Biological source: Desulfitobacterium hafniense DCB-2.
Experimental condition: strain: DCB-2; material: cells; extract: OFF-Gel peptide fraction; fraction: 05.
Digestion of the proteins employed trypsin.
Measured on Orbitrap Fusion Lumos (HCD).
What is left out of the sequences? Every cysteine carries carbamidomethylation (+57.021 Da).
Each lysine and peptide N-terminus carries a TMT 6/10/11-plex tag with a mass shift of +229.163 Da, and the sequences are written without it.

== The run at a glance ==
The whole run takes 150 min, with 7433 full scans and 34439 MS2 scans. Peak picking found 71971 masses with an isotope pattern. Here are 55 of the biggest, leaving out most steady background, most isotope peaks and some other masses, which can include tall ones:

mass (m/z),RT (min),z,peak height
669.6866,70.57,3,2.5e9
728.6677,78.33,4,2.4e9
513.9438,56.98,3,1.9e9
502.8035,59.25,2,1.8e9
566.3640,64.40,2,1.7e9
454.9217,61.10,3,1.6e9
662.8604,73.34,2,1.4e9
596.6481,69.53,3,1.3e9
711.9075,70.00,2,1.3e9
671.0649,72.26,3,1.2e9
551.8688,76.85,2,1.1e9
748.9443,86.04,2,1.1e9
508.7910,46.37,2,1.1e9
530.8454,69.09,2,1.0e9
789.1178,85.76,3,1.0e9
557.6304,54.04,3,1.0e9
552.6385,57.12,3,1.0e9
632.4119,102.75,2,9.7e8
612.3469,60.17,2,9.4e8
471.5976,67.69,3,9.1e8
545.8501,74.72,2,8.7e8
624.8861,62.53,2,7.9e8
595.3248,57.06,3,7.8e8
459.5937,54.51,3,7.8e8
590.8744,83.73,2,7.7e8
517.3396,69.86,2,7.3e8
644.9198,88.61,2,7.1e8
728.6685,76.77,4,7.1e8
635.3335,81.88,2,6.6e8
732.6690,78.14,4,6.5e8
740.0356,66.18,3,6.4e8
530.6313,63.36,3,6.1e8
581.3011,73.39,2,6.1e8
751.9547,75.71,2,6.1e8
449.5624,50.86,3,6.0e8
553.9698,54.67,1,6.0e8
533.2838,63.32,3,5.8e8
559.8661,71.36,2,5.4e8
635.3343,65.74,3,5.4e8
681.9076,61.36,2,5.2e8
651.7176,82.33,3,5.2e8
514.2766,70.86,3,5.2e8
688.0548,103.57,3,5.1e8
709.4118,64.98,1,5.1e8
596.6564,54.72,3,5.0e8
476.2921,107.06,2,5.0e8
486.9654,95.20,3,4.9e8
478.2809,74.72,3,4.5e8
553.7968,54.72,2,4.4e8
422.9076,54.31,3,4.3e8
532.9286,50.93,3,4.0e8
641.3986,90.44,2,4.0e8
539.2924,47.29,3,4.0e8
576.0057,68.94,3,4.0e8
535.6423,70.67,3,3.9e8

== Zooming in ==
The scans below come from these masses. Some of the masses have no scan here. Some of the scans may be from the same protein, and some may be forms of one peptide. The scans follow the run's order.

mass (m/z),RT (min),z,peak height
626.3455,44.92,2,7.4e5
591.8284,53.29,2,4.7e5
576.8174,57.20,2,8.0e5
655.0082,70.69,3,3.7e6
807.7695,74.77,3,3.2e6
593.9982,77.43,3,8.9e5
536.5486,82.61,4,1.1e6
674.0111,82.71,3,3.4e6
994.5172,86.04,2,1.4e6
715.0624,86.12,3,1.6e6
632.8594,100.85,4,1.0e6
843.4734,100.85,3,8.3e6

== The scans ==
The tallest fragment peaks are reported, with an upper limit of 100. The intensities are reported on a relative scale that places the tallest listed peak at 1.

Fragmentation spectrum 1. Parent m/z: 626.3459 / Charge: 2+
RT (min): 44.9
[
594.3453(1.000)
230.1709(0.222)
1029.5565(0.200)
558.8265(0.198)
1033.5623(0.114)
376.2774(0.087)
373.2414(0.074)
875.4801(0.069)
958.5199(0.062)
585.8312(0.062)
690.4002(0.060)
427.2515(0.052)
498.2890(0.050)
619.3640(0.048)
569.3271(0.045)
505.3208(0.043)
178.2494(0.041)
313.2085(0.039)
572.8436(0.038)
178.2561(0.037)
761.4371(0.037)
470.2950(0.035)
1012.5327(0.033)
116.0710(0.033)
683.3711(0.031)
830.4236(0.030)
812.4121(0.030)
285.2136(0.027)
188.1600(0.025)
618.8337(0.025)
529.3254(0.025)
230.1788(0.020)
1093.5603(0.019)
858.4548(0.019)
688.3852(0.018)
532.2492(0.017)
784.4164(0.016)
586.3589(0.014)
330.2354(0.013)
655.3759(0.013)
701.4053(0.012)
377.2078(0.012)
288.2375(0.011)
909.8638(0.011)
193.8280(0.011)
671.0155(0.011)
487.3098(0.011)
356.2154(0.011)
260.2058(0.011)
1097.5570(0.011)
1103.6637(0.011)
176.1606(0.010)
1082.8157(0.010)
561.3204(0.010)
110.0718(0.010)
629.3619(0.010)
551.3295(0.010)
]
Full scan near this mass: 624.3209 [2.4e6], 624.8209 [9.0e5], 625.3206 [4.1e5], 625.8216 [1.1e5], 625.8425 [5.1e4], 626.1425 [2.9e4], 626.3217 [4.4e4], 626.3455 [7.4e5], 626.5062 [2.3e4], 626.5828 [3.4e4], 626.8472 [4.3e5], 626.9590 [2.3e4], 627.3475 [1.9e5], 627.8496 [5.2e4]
Fragment assignments: 376.2774 is y1 | 505.3208 is y2 | 619.3640 is y3 | 690.4002 is y4 | 761.4371 is y5 | 875.4801 is y6 | 377.2078 is b1 | 487.3098 is y2-H2O | 858.4548 is y6-NH3 | 427.2515 is b2-CH4SO | 498.2890 is b3-CH4SO | 569.3271 is b4-CH4SO | 683.3711 is b5-CH4SO | 812.4121 is b6-CH4SO | 594.3453 is p-CH4SO++ | 230.1709 is cleaved tag
Suggested sequence: M[Oxidation]NAANEK, probability 90%
From: Small ribosomal subunit protein uS19 (rpsS, B8G1X0)

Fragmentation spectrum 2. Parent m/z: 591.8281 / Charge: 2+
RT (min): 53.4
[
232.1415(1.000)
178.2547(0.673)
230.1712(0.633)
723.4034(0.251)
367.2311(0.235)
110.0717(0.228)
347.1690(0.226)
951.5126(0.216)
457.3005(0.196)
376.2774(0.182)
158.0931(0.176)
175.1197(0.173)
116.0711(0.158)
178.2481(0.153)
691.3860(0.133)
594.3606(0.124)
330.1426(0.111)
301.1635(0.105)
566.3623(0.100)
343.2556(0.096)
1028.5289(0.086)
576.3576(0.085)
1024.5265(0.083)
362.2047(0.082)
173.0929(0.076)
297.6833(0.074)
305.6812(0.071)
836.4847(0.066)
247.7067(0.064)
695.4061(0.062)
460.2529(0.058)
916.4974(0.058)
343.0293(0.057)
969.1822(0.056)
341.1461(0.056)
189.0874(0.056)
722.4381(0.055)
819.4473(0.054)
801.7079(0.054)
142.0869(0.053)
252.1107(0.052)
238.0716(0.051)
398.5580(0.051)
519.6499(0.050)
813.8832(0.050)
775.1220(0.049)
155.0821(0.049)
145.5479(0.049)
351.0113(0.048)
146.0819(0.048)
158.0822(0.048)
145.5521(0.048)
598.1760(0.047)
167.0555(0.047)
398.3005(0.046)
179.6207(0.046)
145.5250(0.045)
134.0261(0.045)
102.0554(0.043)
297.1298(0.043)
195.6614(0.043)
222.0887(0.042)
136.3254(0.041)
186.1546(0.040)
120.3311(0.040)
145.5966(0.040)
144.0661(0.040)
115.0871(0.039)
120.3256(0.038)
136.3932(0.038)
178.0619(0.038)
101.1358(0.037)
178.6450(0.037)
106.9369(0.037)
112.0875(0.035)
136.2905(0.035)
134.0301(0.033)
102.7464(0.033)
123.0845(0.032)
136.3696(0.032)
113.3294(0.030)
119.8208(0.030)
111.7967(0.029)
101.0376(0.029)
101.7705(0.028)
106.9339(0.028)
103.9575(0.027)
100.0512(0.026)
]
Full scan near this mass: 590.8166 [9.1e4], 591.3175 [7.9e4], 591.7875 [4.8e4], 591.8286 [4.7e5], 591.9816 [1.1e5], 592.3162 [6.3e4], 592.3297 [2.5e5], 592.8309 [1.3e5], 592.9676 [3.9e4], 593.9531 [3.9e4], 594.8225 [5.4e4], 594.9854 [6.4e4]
Fragment assignments: 175.1197 is y1 | 232.1415 is y2 | 347.1690 is y3 | 460.2529 is y4 | 343.2556 is b1 | 457.3005 is b2 | 594.3606 is b3 | 723.4034 is b4 | 362.2047 is b4++ | 836.4847 is b5 | 951.5126 is b6 | 158.0931 is y1-NH3 | 330.1426 is y3-NH3 | 566.3623 is a3 | 695.4061 is a4 | 102.0554 is E immonium | 110.0717 is H immonium | 112.0875 is R-NH3 immonium | 230.1712 is cleaved tag
Suggested sequence: LNHELN[Deamidated]GR, probability 99%
From: DUF3893 domain-containing protein (Dhaf_0647, B8FVS6)

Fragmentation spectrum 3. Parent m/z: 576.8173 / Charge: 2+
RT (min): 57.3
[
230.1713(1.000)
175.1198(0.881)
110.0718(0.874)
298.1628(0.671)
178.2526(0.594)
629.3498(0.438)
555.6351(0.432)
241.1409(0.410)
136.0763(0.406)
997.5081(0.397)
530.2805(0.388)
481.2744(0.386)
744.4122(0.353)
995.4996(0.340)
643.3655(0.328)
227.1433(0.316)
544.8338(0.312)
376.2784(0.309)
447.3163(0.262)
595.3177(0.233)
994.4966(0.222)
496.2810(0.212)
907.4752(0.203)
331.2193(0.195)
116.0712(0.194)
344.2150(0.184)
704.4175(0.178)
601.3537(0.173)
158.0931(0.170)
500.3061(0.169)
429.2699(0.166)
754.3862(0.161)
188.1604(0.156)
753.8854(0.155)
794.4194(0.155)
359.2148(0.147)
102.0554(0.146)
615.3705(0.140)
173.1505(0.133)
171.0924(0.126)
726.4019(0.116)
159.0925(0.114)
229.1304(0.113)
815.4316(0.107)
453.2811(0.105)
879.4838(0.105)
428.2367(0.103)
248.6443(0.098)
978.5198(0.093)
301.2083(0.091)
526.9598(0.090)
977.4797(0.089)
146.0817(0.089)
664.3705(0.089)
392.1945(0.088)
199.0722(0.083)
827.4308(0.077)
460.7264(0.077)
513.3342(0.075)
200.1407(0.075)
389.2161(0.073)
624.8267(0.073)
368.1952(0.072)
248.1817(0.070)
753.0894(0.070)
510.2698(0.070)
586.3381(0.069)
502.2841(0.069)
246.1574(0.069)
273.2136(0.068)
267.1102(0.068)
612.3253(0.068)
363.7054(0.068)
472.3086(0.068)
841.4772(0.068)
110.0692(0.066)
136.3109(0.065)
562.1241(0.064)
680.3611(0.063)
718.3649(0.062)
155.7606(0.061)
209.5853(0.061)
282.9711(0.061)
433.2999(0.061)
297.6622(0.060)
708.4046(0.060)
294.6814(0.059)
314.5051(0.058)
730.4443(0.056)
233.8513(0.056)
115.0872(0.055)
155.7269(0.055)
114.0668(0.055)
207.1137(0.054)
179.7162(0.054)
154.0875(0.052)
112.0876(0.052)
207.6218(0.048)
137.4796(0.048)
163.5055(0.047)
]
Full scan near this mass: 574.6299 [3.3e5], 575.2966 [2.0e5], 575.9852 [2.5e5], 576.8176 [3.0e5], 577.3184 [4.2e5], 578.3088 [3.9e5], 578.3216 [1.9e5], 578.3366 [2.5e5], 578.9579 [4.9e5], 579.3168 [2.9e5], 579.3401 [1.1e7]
Fragment assignments: 175.1198 is y1 | 246.1574 is y2 | 510.2698 is y4 | 794.4194 is y7 | 359.2148 is b1 | 530.2805 is b3 | 643.3655 is b4 | 744.4122 is b5 | 907.4752 is b6 | 978.5198 is b7 | 158.0931 is y1-NH3 | 229.1304 is y2-NH3 | 392.1945 is y3-NH3 | 726.4019 is b5-H2O | 331.2193 is a1 | 502.2841 is a3 | 615.3705 is a4 | 879.4838 is a6 | 102.0554 is E immonium | 112.0876 is R-NH3 immonium | 136.0763 is Y immonium | 230.1713 is cleaved tag
Suggested sequence: EGNLTYAR, probability 98%
From: DUF3893 domain-containing protein (Dhaf_0647, B8FVS6)

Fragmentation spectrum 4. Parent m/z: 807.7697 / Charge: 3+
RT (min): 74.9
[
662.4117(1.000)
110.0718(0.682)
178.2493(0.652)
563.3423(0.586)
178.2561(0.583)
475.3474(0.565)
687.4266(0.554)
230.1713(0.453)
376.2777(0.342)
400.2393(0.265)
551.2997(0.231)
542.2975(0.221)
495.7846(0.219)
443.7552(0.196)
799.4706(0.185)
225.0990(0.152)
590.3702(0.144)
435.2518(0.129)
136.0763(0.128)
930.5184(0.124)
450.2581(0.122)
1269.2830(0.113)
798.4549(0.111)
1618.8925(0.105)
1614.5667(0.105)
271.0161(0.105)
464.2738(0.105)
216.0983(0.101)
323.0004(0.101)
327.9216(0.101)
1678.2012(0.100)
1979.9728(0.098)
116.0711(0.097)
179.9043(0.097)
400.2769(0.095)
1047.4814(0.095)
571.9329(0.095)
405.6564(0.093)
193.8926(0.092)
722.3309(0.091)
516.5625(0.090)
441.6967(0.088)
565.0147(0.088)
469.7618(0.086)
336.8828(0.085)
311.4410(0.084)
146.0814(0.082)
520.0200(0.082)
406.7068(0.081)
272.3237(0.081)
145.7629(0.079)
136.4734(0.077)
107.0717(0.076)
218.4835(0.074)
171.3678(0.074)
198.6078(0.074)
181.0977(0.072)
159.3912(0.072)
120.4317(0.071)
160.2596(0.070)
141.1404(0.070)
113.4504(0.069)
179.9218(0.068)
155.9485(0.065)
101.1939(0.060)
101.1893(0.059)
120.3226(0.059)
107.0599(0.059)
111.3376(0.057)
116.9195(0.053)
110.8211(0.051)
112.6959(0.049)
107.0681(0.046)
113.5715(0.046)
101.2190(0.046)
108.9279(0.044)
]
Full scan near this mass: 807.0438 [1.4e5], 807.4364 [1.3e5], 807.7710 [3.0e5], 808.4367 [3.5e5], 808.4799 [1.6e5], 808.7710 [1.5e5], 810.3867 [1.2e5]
Fragment assignments: 376.2777 is y1 | 475.3474 is y2 | 590.3702 is y3 | 687.4266 is y4 | 930.5184 is y6 | 450.2581 is b2 | 563.3423 is b3 | 662.4117 is b4 | 799.4706 is b5 | 400.2393 is b5++ | 443.7552 is b6++ | 551.2997 is b8++ | 798.4549 is y5-H2O | 542.2975 is b8-H2O++ | 216.0983 is int(SQ) | 225.0990 is int(HS) | 110.0718 is H immonium | 136.0763 is Y immonium | 230.1713 is cleaved tag
Suggested sequence: GYLVHSSQVYQNEPDVK, probability 99%
From: DUF3893 domain-containing protein (Dhaf_0647, B8FVS6)

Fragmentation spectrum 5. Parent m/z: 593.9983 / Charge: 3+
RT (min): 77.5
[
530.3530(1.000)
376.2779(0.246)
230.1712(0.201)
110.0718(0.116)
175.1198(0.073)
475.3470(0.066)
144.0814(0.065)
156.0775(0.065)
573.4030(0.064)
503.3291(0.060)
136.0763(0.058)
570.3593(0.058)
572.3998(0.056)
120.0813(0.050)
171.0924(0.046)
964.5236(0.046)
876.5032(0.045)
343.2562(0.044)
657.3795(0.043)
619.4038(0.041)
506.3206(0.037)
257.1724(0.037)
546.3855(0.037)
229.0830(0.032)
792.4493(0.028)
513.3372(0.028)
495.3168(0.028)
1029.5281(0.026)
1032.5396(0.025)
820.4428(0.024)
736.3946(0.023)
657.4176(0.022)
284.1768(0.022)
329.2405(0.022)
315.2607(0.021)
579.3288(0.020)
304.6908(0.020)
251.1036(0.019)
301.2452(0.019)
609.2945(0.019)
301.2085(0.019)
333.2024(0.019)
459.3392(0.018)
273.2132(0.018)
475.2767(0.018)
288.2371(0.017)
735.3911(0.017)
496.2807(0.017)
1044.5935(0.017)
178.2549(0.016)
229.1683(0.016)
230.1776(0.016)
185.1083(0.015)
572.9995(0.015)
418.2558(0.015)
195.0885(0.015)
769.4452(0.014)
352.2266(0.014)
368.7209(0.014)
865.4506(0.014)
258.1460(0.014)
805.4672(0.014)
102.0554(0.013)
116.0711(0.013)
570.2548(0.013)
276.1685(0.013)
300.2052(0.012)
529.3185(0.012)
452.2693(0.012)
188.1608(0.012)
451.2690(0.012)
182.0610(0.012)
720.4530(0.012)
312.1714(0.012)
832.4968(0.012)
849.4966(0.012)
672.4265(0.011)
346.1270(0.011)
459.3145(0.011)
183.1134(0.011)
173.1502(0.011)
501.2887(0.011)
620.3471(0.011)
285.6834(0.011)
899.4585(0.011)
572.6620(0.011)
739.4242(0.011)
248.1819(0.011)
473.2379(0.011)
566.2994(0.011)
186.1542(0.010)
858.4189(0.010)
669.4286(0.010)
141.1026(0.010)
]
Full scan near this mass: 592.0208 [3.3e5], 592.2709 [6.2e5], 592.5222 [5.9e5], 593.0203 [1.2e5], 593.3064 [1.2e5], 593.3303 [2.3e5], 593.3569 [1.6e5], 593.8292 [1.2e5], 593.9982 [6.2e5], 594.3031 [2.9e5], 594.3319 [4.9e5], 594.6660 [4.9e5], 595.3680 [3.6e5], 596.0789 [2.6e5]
Fragment assignments: 376.2779 is y1 | 513.3372 is y2 | 257.1724 is y2++ | 570.3593 is y3 | 285.6834 is y3++ | 669.4286 is y4 | 343.2562 is b1 | 506.3206 is b2 | 619.4038 is b3 | 720.4530 is b4 | 849.4966 is b5 | 964.5236 is b6 | 315.2607 is a1 | 572.6620 is p-CH4SO+++ | 346.1270 is int(TED) | 102.0554 is E immonium | 110.0718 is H immonium | 136.0763 is Y immonium | 230.1712 is cleaved tag | 572.9995 is p-CH4SO+++ isotope
Suggested sequence: IYITEDM[Oxidation]VGHK, probability 99%
From: Small ribosomal subunit protein uS19 (rpsS, B8G1X0)

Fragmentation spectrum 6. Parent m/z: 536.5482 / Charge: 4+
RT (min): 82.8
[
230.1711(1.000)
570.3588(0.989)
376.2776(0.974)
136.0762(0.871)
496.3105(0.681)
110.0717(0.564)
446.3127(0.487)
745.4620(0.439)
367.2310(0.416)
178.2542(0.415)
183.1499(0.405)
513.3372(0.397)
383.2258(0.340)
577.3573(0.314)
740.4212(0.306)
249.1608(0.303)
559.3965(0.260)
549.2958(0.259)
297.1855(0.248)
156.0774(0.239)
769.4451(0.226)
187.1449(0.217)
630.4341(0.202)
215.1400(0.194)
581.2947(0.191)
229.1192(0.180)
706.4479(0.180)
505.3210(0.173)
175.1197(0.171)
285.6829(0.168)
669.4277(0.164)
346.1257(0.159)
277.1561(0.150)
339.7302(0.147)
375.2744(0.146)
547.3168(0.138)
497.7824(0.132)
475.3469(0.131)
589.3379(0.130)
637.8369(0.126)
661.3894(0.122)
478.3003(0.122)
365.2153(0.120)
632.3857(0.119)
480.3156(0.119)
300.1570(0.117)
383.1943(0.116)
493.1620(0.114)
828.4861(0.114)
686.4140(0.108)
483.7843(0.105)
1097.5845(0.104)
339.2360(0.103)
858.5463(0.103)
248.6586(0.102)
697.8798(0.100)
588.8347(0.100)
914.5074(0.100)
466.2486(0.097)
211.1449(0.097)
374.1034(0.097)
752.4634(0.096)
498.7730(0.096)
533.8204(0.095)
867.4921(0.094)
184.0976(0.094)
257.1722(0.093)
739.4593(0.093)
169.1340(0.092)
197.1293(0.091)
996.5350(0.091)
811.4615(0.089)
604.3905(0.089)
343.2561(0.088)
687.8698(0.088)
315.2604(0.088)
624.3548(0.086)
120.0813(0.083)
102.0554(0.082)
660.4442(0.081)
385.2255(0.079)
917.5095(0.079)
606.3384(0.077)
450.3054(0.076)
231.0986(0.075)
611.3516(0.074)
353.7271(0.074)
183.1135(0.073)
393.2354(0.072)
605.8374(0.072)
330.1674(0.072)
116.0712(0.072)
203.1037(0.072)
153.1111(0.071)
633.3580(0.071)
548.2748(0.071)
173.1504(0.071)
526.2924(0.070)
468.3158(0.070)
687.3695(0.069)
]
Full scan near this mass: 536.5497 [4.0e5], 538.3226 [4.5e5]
Against scan 5, this peptide measures about 363.19 Da heavier. The peaks in common include that scan's y1, y2, y2++, y3, y3++ and y4. Moved by the same mass: that scan's b1 to 706.4479 (b4 here).
Fragment assignments: 376.2776 is y1 | 513.3372 is y2 | 257.1722 is y2++ | 570.3588 is y3 | 285.6829 is y3++ | 669.4277 is y4 | 466.2486 is y6++ | 581.2947 is y8++ | 637.8369 is y9++ | 383.2258 is b1 | 496.3105 is b2 | 248.6586 is b2++ | 297.1855 is b3++ | 706.4479 is b4 | 353.7271 is b4++ | 752.4634 is y5-CH4SO | 867.4921 is y6-CH4SO | 996.5350 is y7-CH4SO | 1097.5845 is y8-CH4SO | 549.2958 is y8-CH4SO++ | 605.8374 is y9-CH4SO++ | 478.3003 is b2-H2O | 468.3158 is a2 | 346.1257 is int(TED) | 493.1620 is int(TEDM[Oxidation]) | 102.0554 is E immonium | 110.0717 is H immonium | 136.0762 is Y immonium | 230.1711 is cleaved tag | 606.3384 is y9-CH4SO++ isotope
Suggested sequence: H[Oxidation]IPIYITEDM[Oxidation]VGHK, probability 70% or other, probability 30%
From: Small ribosomal subunit protein uS19 (rpsS, B8G1X0), if the peptide is right

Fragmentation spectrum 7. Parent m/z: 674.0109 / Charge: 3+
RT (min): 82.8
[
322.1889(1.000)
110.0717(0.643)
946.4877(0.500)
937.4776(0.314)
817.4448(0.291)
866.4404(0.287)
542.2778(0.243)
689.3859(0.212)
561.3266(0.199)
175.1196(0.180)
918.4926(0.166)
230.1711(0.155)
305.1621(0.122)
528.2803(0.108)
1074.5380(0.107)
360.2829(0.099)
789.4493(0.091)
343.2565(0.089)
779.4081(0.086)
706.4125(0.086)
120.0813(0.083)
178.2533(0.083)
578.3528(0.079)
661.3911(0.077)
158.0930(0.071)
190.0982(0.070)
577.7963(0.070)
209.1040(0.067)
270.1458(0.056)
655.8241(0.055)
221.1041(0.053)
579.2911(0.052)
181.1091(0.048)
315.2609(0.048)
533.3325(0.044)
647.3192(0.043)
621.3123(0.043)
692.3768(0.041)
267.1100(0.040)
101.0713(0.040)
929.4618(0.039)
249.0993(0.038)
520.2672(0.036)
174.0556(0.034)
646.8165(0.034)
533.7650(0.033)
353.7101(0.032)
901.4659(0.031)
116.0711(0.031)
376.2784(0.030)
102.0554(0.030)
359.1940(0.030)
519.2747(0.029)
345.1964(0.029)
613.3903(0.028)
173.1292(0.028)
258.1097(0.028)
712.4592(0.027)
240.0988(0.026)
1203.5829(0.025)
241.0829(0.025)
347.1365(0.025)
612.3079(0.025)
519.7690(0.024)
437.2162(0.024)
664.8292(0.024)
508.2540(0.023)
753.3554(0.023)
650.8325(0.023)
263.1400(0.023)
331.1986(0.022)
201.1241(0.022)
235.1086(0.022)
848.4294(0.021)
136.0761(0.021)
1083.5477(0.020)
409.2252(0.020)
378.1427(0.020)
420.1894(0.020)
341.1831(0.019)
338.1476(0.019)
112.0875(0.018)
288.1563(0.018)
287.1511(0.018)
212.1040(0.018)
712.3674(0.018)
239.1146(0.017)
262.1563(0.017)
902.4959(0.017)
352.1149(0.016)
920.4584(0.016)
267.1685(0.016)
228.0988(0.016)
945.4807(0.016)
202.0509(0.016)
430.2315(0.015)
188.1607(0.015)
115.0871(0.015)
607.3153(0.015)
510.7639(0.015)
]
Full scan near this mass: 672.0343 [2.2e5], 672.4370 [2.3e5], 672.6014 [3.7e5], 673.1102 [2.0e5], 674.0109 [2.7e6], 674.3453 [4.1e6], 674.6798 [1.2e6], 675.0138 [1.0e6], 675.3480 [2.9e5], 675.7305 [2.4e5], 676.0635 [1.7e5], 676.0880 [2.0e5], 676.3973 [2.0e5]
Fragment assignments: 175.1196 is y1 | 322.1889 is y2 | 437.2162 is y3 | 508.2540 is y4 | 579.2911 is y5 | 692.3768 is y6 | 779.4081 is y7 | 866.4404 is y8 | 937.4776 is y9 | 1074.5380 is y10 | 1203.5829 is y11 | 343.2565 is b1 | 561.3266 is b2 | 689.3859 is b3 | 817.4448 is b4 | 946.4877 is b5 | 1083.5477 is b6 | 542.2778 is b6++ | 577.7963 is b7++ | 621.3123 is b8++ | 664.8292 is b9++ | 158.0930 is y1-NH3 | 305.1621 is y2-NH3 | 420.1894 is y3-NH3 | 848.4294 is y8-H2O | 920.4584 is y9-NH3 | 929.4618 is b5-NH3 | 533.7650 is b6-NH3++ | 612.3079 is b8-H2O++ | 655.8241 is b9-H2O++ | 712.3674 is b10-H2O++ | 315.2609 is a1 | 533.3325 is a2 | 661.3911 is a3 | 789.4493 is a4 | 918.4926 is a5 | 173.1292 is int(SL-CO) | 181.1091 is int(HA-CO) | 201.1241 is int(SL) | 209.1040 is int(HA) | 239.1146 is int(EH-CO) | 240.0988 is int(QE-H2O) | 249.0993 is int(EH-H2O) | 258.1097 is int(QE) | 267.1100 is int(EH) | 270.1458 is int(SSL-H2O) | 288.1563 is int(SSL) | 338.1476 is int(EHA) | 347.1365 is int(W[Dioxidation]Q) | 359.1940 is int(ASSL) | 101.0713 is Q immonium | 102.0554 is E immonium | 110.0717 is H immonium | 112.0875 is R-NH3 immonium | 120.0813 is F immonium | 230.1711 is cleaved tag
Suggested sequence: LW[Dioxidation]QQEHASSLAADFR, probability 90%
From: Putative formate dehydrogenase formation protein FdhE (Dhaf_4268, B8FUK3)

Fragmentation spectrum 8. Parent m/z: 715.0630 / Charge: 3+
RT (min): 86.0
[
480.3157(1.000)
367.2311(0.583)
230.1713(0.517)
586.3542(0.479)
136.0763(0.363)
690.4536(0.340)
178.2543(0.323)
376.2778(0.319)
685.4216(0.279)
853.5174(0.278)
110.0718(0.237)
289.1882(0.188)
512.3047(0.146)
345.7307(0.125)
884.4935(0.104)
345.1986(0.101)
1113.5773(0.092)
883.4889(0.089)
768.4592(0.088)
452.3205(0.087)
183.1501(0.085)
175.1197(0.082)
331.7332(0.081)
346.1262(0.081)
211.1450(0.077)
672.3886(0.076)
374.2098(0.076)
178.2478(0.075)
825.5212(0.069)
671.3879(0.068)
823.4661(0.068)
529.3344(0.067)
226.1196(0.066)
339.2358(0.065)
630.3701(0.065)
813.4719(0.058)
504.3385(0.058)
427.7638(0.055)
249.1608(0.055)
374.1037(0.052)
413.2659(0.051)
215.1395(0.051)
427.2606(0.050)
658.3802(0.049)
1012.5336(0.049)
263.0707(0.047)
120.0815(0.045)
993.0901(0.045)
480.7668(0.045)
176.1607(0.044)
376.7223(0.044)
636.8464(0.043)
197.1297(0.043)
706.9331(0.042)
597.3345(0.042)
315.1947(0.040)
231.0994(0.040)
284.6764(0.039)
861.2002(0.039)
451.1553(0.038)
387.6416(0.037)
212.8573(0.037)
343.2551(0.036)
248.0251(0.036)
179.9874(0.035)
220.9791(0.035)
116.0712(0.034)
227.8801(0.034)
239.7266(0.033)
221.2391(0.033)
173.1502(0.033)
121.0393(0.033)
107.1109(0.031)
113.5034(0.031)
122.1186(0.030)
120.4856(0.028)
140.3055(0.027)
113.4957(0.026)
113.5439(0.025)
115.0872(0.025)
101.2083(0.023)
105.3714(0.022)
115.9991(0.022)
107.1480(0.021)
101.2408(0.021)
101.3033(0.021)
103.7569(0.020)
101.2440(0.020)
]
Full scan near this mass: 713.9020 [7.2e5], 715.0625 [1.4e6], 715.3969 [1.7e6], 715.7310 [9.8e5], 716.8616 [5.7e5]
Fragment assignments: 376.2778 is y1 | 529.3344 is y2 | 586.3542 is y3 | 685.4216 is y4 | 367.2311 is b1 | 480.3157 is b2 | 289.1882 is b3++ | 690.4536 is b4 | 345.7307 is b4++ | 853.5174 is b5 | 427.2606 is b5++ | 512.3047 is y2-NH3 | 768.4592 is y5-CH4SO | 883.4889 is y6-CH4SO | 1012.5336 is y7-CH4SO | 1113.5773 is y8-CH4SO | 339.2358 is a1 | 452.3205 is a2 | 825.5212 is a5 | 183.1501 is int(IP-CO) | 197.1297 is int(IT-H2O) | 211.1450 is int(IP) | 215.1395 is int(IT) | 231.0994 is int(TE) | 263.0707 is int(DM[Oxidation]) | 346.1262 is int(TED) | 374.2098 is int(PIY) | 110.0718 is H immonium | 136.0763 is Y immonium | 230.1713 is cleaved tag | 427.7638 is b5++ isotope
Suggested sequence: HIPIYITEDM[Oxidation]VGH[Oxidation]K, probability 90%
From: Small ribosomal subunit protein uS19 (rpsS, B8G1X0)

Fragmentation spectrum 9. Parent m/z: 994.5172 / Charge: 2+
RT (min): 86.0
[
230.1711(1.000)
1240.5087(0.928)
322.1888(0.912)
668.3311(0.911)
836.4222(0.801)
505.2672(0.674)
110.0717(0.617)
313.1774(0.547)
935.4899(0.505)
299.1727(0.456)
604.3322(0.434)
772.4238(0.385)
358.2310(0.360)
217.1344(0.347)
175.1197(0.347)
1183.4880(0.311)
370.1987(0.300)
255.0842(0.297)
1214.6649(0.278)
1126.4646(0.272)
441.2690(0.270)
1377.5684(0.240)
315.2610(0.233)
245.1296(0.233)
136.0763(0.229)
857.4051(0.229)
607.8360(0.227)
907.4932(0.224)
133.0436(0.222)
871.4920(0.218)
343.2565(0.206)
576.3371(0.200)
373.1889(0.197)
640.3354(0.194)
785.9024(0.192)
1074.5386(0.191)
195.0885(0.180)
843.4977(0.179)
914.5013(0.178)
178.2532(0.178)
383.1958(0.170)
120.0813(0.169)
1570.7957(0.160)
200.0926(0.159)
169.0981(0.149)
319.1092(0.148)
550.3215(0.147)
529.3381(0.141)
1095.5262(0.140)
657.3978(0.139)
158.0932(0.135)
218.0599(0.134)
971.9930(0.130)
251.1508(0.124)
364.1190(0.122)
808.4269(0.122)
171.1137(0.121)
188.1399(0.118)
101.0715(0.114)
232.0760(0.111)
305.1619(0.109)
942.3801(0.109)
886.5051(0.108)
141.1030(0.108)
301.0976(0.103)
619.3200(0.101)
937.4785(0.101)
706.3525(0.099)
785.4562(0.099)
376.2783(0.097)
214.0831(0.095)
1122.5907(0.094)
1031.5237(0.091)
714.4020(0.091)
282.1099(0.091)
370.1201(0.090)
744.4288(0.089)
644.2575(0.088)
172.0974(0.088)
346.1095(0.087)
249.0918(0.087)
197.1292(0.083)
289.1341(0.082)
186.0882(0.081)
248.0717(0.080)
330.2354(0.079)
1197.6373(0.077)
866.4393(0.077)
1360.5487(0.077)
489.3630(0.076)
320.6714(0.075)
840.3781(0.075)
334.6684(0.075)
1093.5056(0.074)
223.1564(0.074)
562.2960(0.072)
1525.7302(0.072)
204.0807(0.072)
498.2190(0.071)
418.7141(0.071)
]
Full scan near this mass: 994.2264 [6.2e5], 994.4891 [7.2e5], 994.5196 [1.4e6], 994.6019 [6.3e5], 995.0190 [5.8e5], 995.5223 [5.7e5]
Relative to scan 7, the neutral mass is about 31.99 Da lighter. Shared peaks include that scan's b1, y1, y2, y8, y9 and y10. Moved by the same mass: that scan's b2 to 529.3381, b3 to 657.3978, b4 to 785.4562, b5 to 914.5013.
Fragment assignments: 175.1197 is y1 | 322.1888 is y2 | 866.4393 is y8 | 937.4785 is y9 | 1074.5386 is y10 | 343.2565 is b1 | 529.3381 is b2 | 657.3978 is b3 | 785.4562 is b4 | 914.5013 is b5 | 1122.5907 is b7 | 158.0932 is y1-NH3 | 305.1619 is y2-NH3 | 315.2610 is a1 | 886.5051 is a5 | 101.0715 is Q immonium | 110.0717 is H immonium | 120.0813 is F immonium | 230.1711 is cleaved tag
Suggested sequence: LWQQEHASSLAADFR, probability 99%
From: Putative formate dehydrogenase formation protein FdhE (Dhaf_4268, B8FUK3)

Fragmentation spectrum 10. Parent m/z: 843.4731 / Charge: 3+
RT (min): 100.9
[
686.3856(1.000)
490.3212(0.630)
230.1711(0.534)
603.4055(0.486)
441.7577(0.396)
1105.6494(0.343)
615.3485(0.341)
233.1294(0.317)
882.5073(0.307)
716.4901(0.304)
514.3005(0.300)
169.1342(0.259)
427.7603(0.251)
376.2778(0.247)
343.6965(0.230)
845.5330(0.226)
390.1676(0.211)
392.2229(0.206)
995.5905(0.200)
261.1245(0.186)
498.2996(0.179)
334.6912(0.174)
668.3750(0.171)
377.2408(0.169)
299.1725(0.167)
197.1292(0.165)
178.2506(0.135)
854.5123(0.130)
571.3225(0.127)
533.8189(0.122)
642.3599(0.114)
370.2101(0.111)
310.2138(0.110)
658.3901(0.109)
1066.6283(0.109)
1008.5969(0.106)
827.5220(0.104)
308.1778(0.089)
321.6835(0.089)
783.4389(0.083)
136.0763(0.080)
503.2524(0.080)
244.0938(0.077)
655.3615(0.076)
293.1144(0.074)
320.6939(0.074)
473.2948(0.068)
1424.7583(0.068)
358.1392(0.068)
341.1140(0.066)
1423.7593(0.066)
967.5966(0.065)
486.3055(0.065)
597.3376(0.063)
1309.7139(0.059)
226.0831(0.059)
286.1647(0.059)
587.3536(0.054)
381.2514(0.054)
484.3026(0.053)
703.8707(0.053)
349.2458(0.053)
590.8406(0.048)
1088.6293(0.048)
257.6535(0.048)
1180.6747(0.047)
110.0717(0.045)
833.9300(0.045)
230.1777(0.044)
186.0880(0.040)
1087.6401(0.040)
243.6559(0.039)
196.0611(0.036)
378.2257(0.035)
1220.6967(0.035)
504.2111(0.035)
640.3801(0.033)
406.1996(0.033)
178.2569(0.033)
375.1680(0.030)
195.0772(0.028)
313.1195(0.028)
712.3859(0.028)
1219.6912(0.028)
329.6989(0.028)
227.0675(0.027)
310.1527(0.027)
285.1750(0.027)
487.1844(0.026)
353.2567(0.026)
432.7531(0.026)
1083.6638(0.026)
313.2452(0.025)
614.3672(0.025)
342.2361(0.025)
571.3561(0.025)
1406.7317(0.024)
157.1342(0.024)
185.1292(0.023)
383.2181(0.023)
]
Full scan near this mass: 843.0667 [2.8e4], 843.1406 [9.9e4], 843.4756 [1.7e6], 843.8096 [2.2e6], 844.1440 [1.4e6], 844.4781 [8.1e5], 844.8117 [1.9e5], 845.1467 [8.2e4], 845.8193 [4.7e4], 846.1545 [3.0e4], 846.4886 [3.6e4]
Fragment assignments: 376.2778 is y1 | 490.3212 is y2 | 603.4055 is y3 | 716.4901 is y4 | 845.5330 is y5 | 1008.5969 is y6 | 1105.6494 is y7 | 1219.6912 is y8 | 377.2408 is b1 | 514.3005 is b2 | 257.6535 is b2++ | 615.3485 is b3 | 308.1778 is b3++ | 686.3856 is b4 | 343.6965 is b4++ | 783.4389 is b5 | 392.2229 is b5++ | 882.5073 is b6 | 441.7577 is b6++ | 995.5905 is b7 | 498.2996 is b7++ | 1066.6283 is b8 | 533.8189 is b8++ | 1180.6747 is b9 | 590.8406 is b9++ | 1309.7139 is b10 | 655.3615 is b10++ | 1423.7593 is b11 | 712.3859 is b11++ | 473.2948 is y2-NH3 | 827.5220 is y5-H2O | 1087.6401 is y7-H2O | 1088.6293 is y7-NH3 | 597.3376 is b3-H2O | 299.1725 is b3-H2O++ | 668.3750 is b4-H2O | 334.6912 is b4-H2O++ | 383.2181 is b5-H2O++ | 432.7531 is b6-H2O++ | 1406.7317 is b11-NH3 | 703.8707 is b11-NH3++ | 833.9300 is b13-NH3++ | 349.2458 is a1 | 486.3055 is a2 | 587.3536 is a3 | 658.3901 is a4 | 854.5123 is a6 | 967.5966 is a7 | 157.1342 is int(LA-CO) | 169.1342 is int(PV-CO) | 185.1292 is int(LA) | 186.0880 is int(AN) | 197.1292 is int(PV) | 226.0831 is int(NE-H2O) | 233.1294 is int(PY-CO) | 244.0938 is int(NE) | 261.1245 is int(PY) | 293.1144 is int(YE) | 310.1527 is int(HTA) | 310.2138 is int(PVL) | 358.1392 is int(NEN) | 375.1680 is int(NPY) | 381.2514 is int(APVL) | 390.1676 is int(PYE) | 406.1996 is int(YEL) | 503.2524 is int(PYEL) | 504.2111 is int(ENPY) | 110.0717 is H immonium | 136.0763 is Y immonium | 230.1711 is cleaved tag | 1220.6967 is y8 isotope | 1424.7583 is b11 isotope
Suggested sequence: FHTAPVLANENPYELLNK, probability 99%
From: DUF3893 domain-containing protein (Dhaf_0647, B8FVS6)

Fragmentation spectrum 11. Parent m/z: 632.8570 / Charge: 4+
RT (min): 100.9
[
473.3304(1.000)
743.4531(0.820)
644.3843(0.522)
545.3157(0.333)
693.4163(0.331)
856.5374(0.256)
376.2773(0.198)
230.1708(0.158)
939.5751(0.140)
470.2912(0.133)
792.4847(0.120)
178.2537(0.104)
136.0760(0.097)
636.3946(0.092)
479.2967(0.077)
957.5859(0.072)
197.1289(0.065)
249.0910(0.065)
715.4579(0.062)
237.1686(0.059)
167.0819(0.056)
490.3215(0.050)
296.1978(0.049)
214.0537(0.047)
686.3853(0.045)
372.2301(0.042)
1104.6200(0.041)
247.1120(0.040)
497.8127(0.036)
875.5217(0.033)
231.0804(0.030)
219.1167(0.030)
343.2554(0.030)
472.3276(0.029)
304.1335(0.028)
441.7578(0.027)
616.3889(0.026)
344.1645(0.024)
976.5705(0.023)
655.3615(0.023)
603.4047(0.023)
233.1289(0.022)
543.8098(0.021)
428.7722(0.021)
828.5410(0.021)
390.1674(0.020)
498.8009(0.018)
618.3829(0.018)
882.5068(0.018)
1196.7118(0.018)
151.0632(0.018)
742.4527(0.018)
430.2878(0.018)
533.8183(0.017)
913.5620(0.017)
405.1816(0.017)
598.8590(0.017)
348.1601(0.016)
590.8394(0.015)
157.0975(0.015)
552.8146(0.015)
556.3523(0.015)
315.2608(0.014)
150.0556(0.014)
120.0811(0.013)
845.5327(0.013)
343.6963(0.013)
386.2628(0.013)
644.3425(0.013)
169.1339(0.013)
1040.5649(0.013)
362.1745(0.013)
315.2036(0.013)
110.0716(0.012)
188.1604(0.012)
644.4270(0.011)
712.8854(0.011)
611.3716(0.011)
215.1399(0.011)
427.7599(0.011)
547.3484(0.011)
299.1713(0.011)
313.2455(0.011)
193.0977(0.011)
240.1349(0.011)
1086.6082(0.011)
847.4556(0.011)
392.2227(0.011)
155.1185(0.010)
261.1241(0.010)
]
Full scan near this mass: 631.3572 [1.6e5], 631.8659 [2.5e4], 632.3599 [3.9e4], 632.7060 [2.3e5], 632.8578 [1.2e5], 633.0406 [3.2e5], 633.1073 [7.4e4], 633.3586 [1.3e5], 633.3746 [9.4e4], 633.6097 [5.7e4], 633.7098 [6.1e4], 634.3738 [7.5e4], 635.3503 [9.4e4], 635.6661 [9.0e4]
Same neutral mass as scan 10, in a different charge state and at about the same time. Shared peaks include that scan's b6++, b8++, b9++, b10++, y1, y2, y3 and y5.
Fragment assignments: 376.2773 is y1 | 490.3215 is y2 | 603.4047 is y3 | 845.5327 is y5 | 686.3853 is b4 | 343.6963 is b4++ | 392.2227 is b5++ | 882.5068 is b6 | 441.7578 is b6++ | 533.8183 is b8++ | 590.8394 is b9++ | 655.3615 is b10++ | 299.1713 is b3-H2O++ | 110.0716 is H immonium | 120.0811 is F immonium | 136.0760 is Y immonium | 230.1708 is cleaved tag
Suggested sequence: FHTAPVLANENPYELLNK, probability 90%
From: DUF3893 domain-containing protein (Dhaf_0647, B8FVS6)
Likely co-fragmented peptide: LSDVVITM[Oxidation]VGYPK [z=3] - 430.2878 is b2 | 473.3304 is y2 | 545.3157 is b3 | 636.3946 is y3 | 644.3843 is b4 | 693.4163 is y4 | 743.4531 is b5 | 792.4847 is y5 | 856.5374 is b6 | 957.5859 is b7 | 1040.5649 is y7 | 1104.6200 is b8

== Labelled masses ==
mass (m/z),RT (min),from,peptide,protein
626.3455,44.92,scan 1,M[Oxidation]NAANEK,rpsS
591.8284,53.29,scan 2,LNHELN[Deamidated]GR,DUF3893 domain-containing protein (B8FVS6)
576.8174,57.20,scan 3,EGNLTYAR,DUF3893 domain-containing protein (B8FVS6)
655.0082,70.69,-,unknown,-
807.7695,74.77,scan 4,GYLVHSSQVYQNEPDVK,DUF3893 domain-containing protein (B8FVS6)
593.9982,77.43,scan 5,IYITEDM[Oxidation]VGHK,rpsS
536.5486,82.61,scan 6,H[Oxidation]IPIYITEDM[Oxidation]VGHK (uncertain),"rpsS, if the peptide is right"
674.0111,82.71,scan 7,LW[Dioxidation]QQEHASSLAADFR,Putative formate dehydrogenase formation protein FdhE (B8FUK3)
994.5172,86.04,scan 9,LWQQEHASSLAADFR,Putative formate dehydrogenase formation protein FdhE (B8FUK3)
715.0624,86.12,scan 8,HIPIYITEDM[Oxidation]VGH[Oxidation]K,rpsS
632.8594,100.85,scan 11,FHTAPVLANENPYELLNK,DUF3893 domain-containing protein (B8FVS6)
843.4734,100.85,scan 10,FHTAPVLANENPYELLNK,DUF3893 domain-containing protein (B8FVS6)

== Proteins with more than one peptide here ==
- Scans 1, 5 and 8: 3 peptides of Small ribosomal subunit protein uS19 (rpsS, B8G1X0). These scans cover residues 22-28 and 57-70 of its 93 residues. Scan 6 may belong here too.
- Scans 2, 3, 4, 10 and 11: 4 peptides of DUF3893 domain-containing protein (Dhaf_0647, B8FVS6). These scans cover residues 219-236, 312-328, 507-514 and 783-790 of its 854 residues.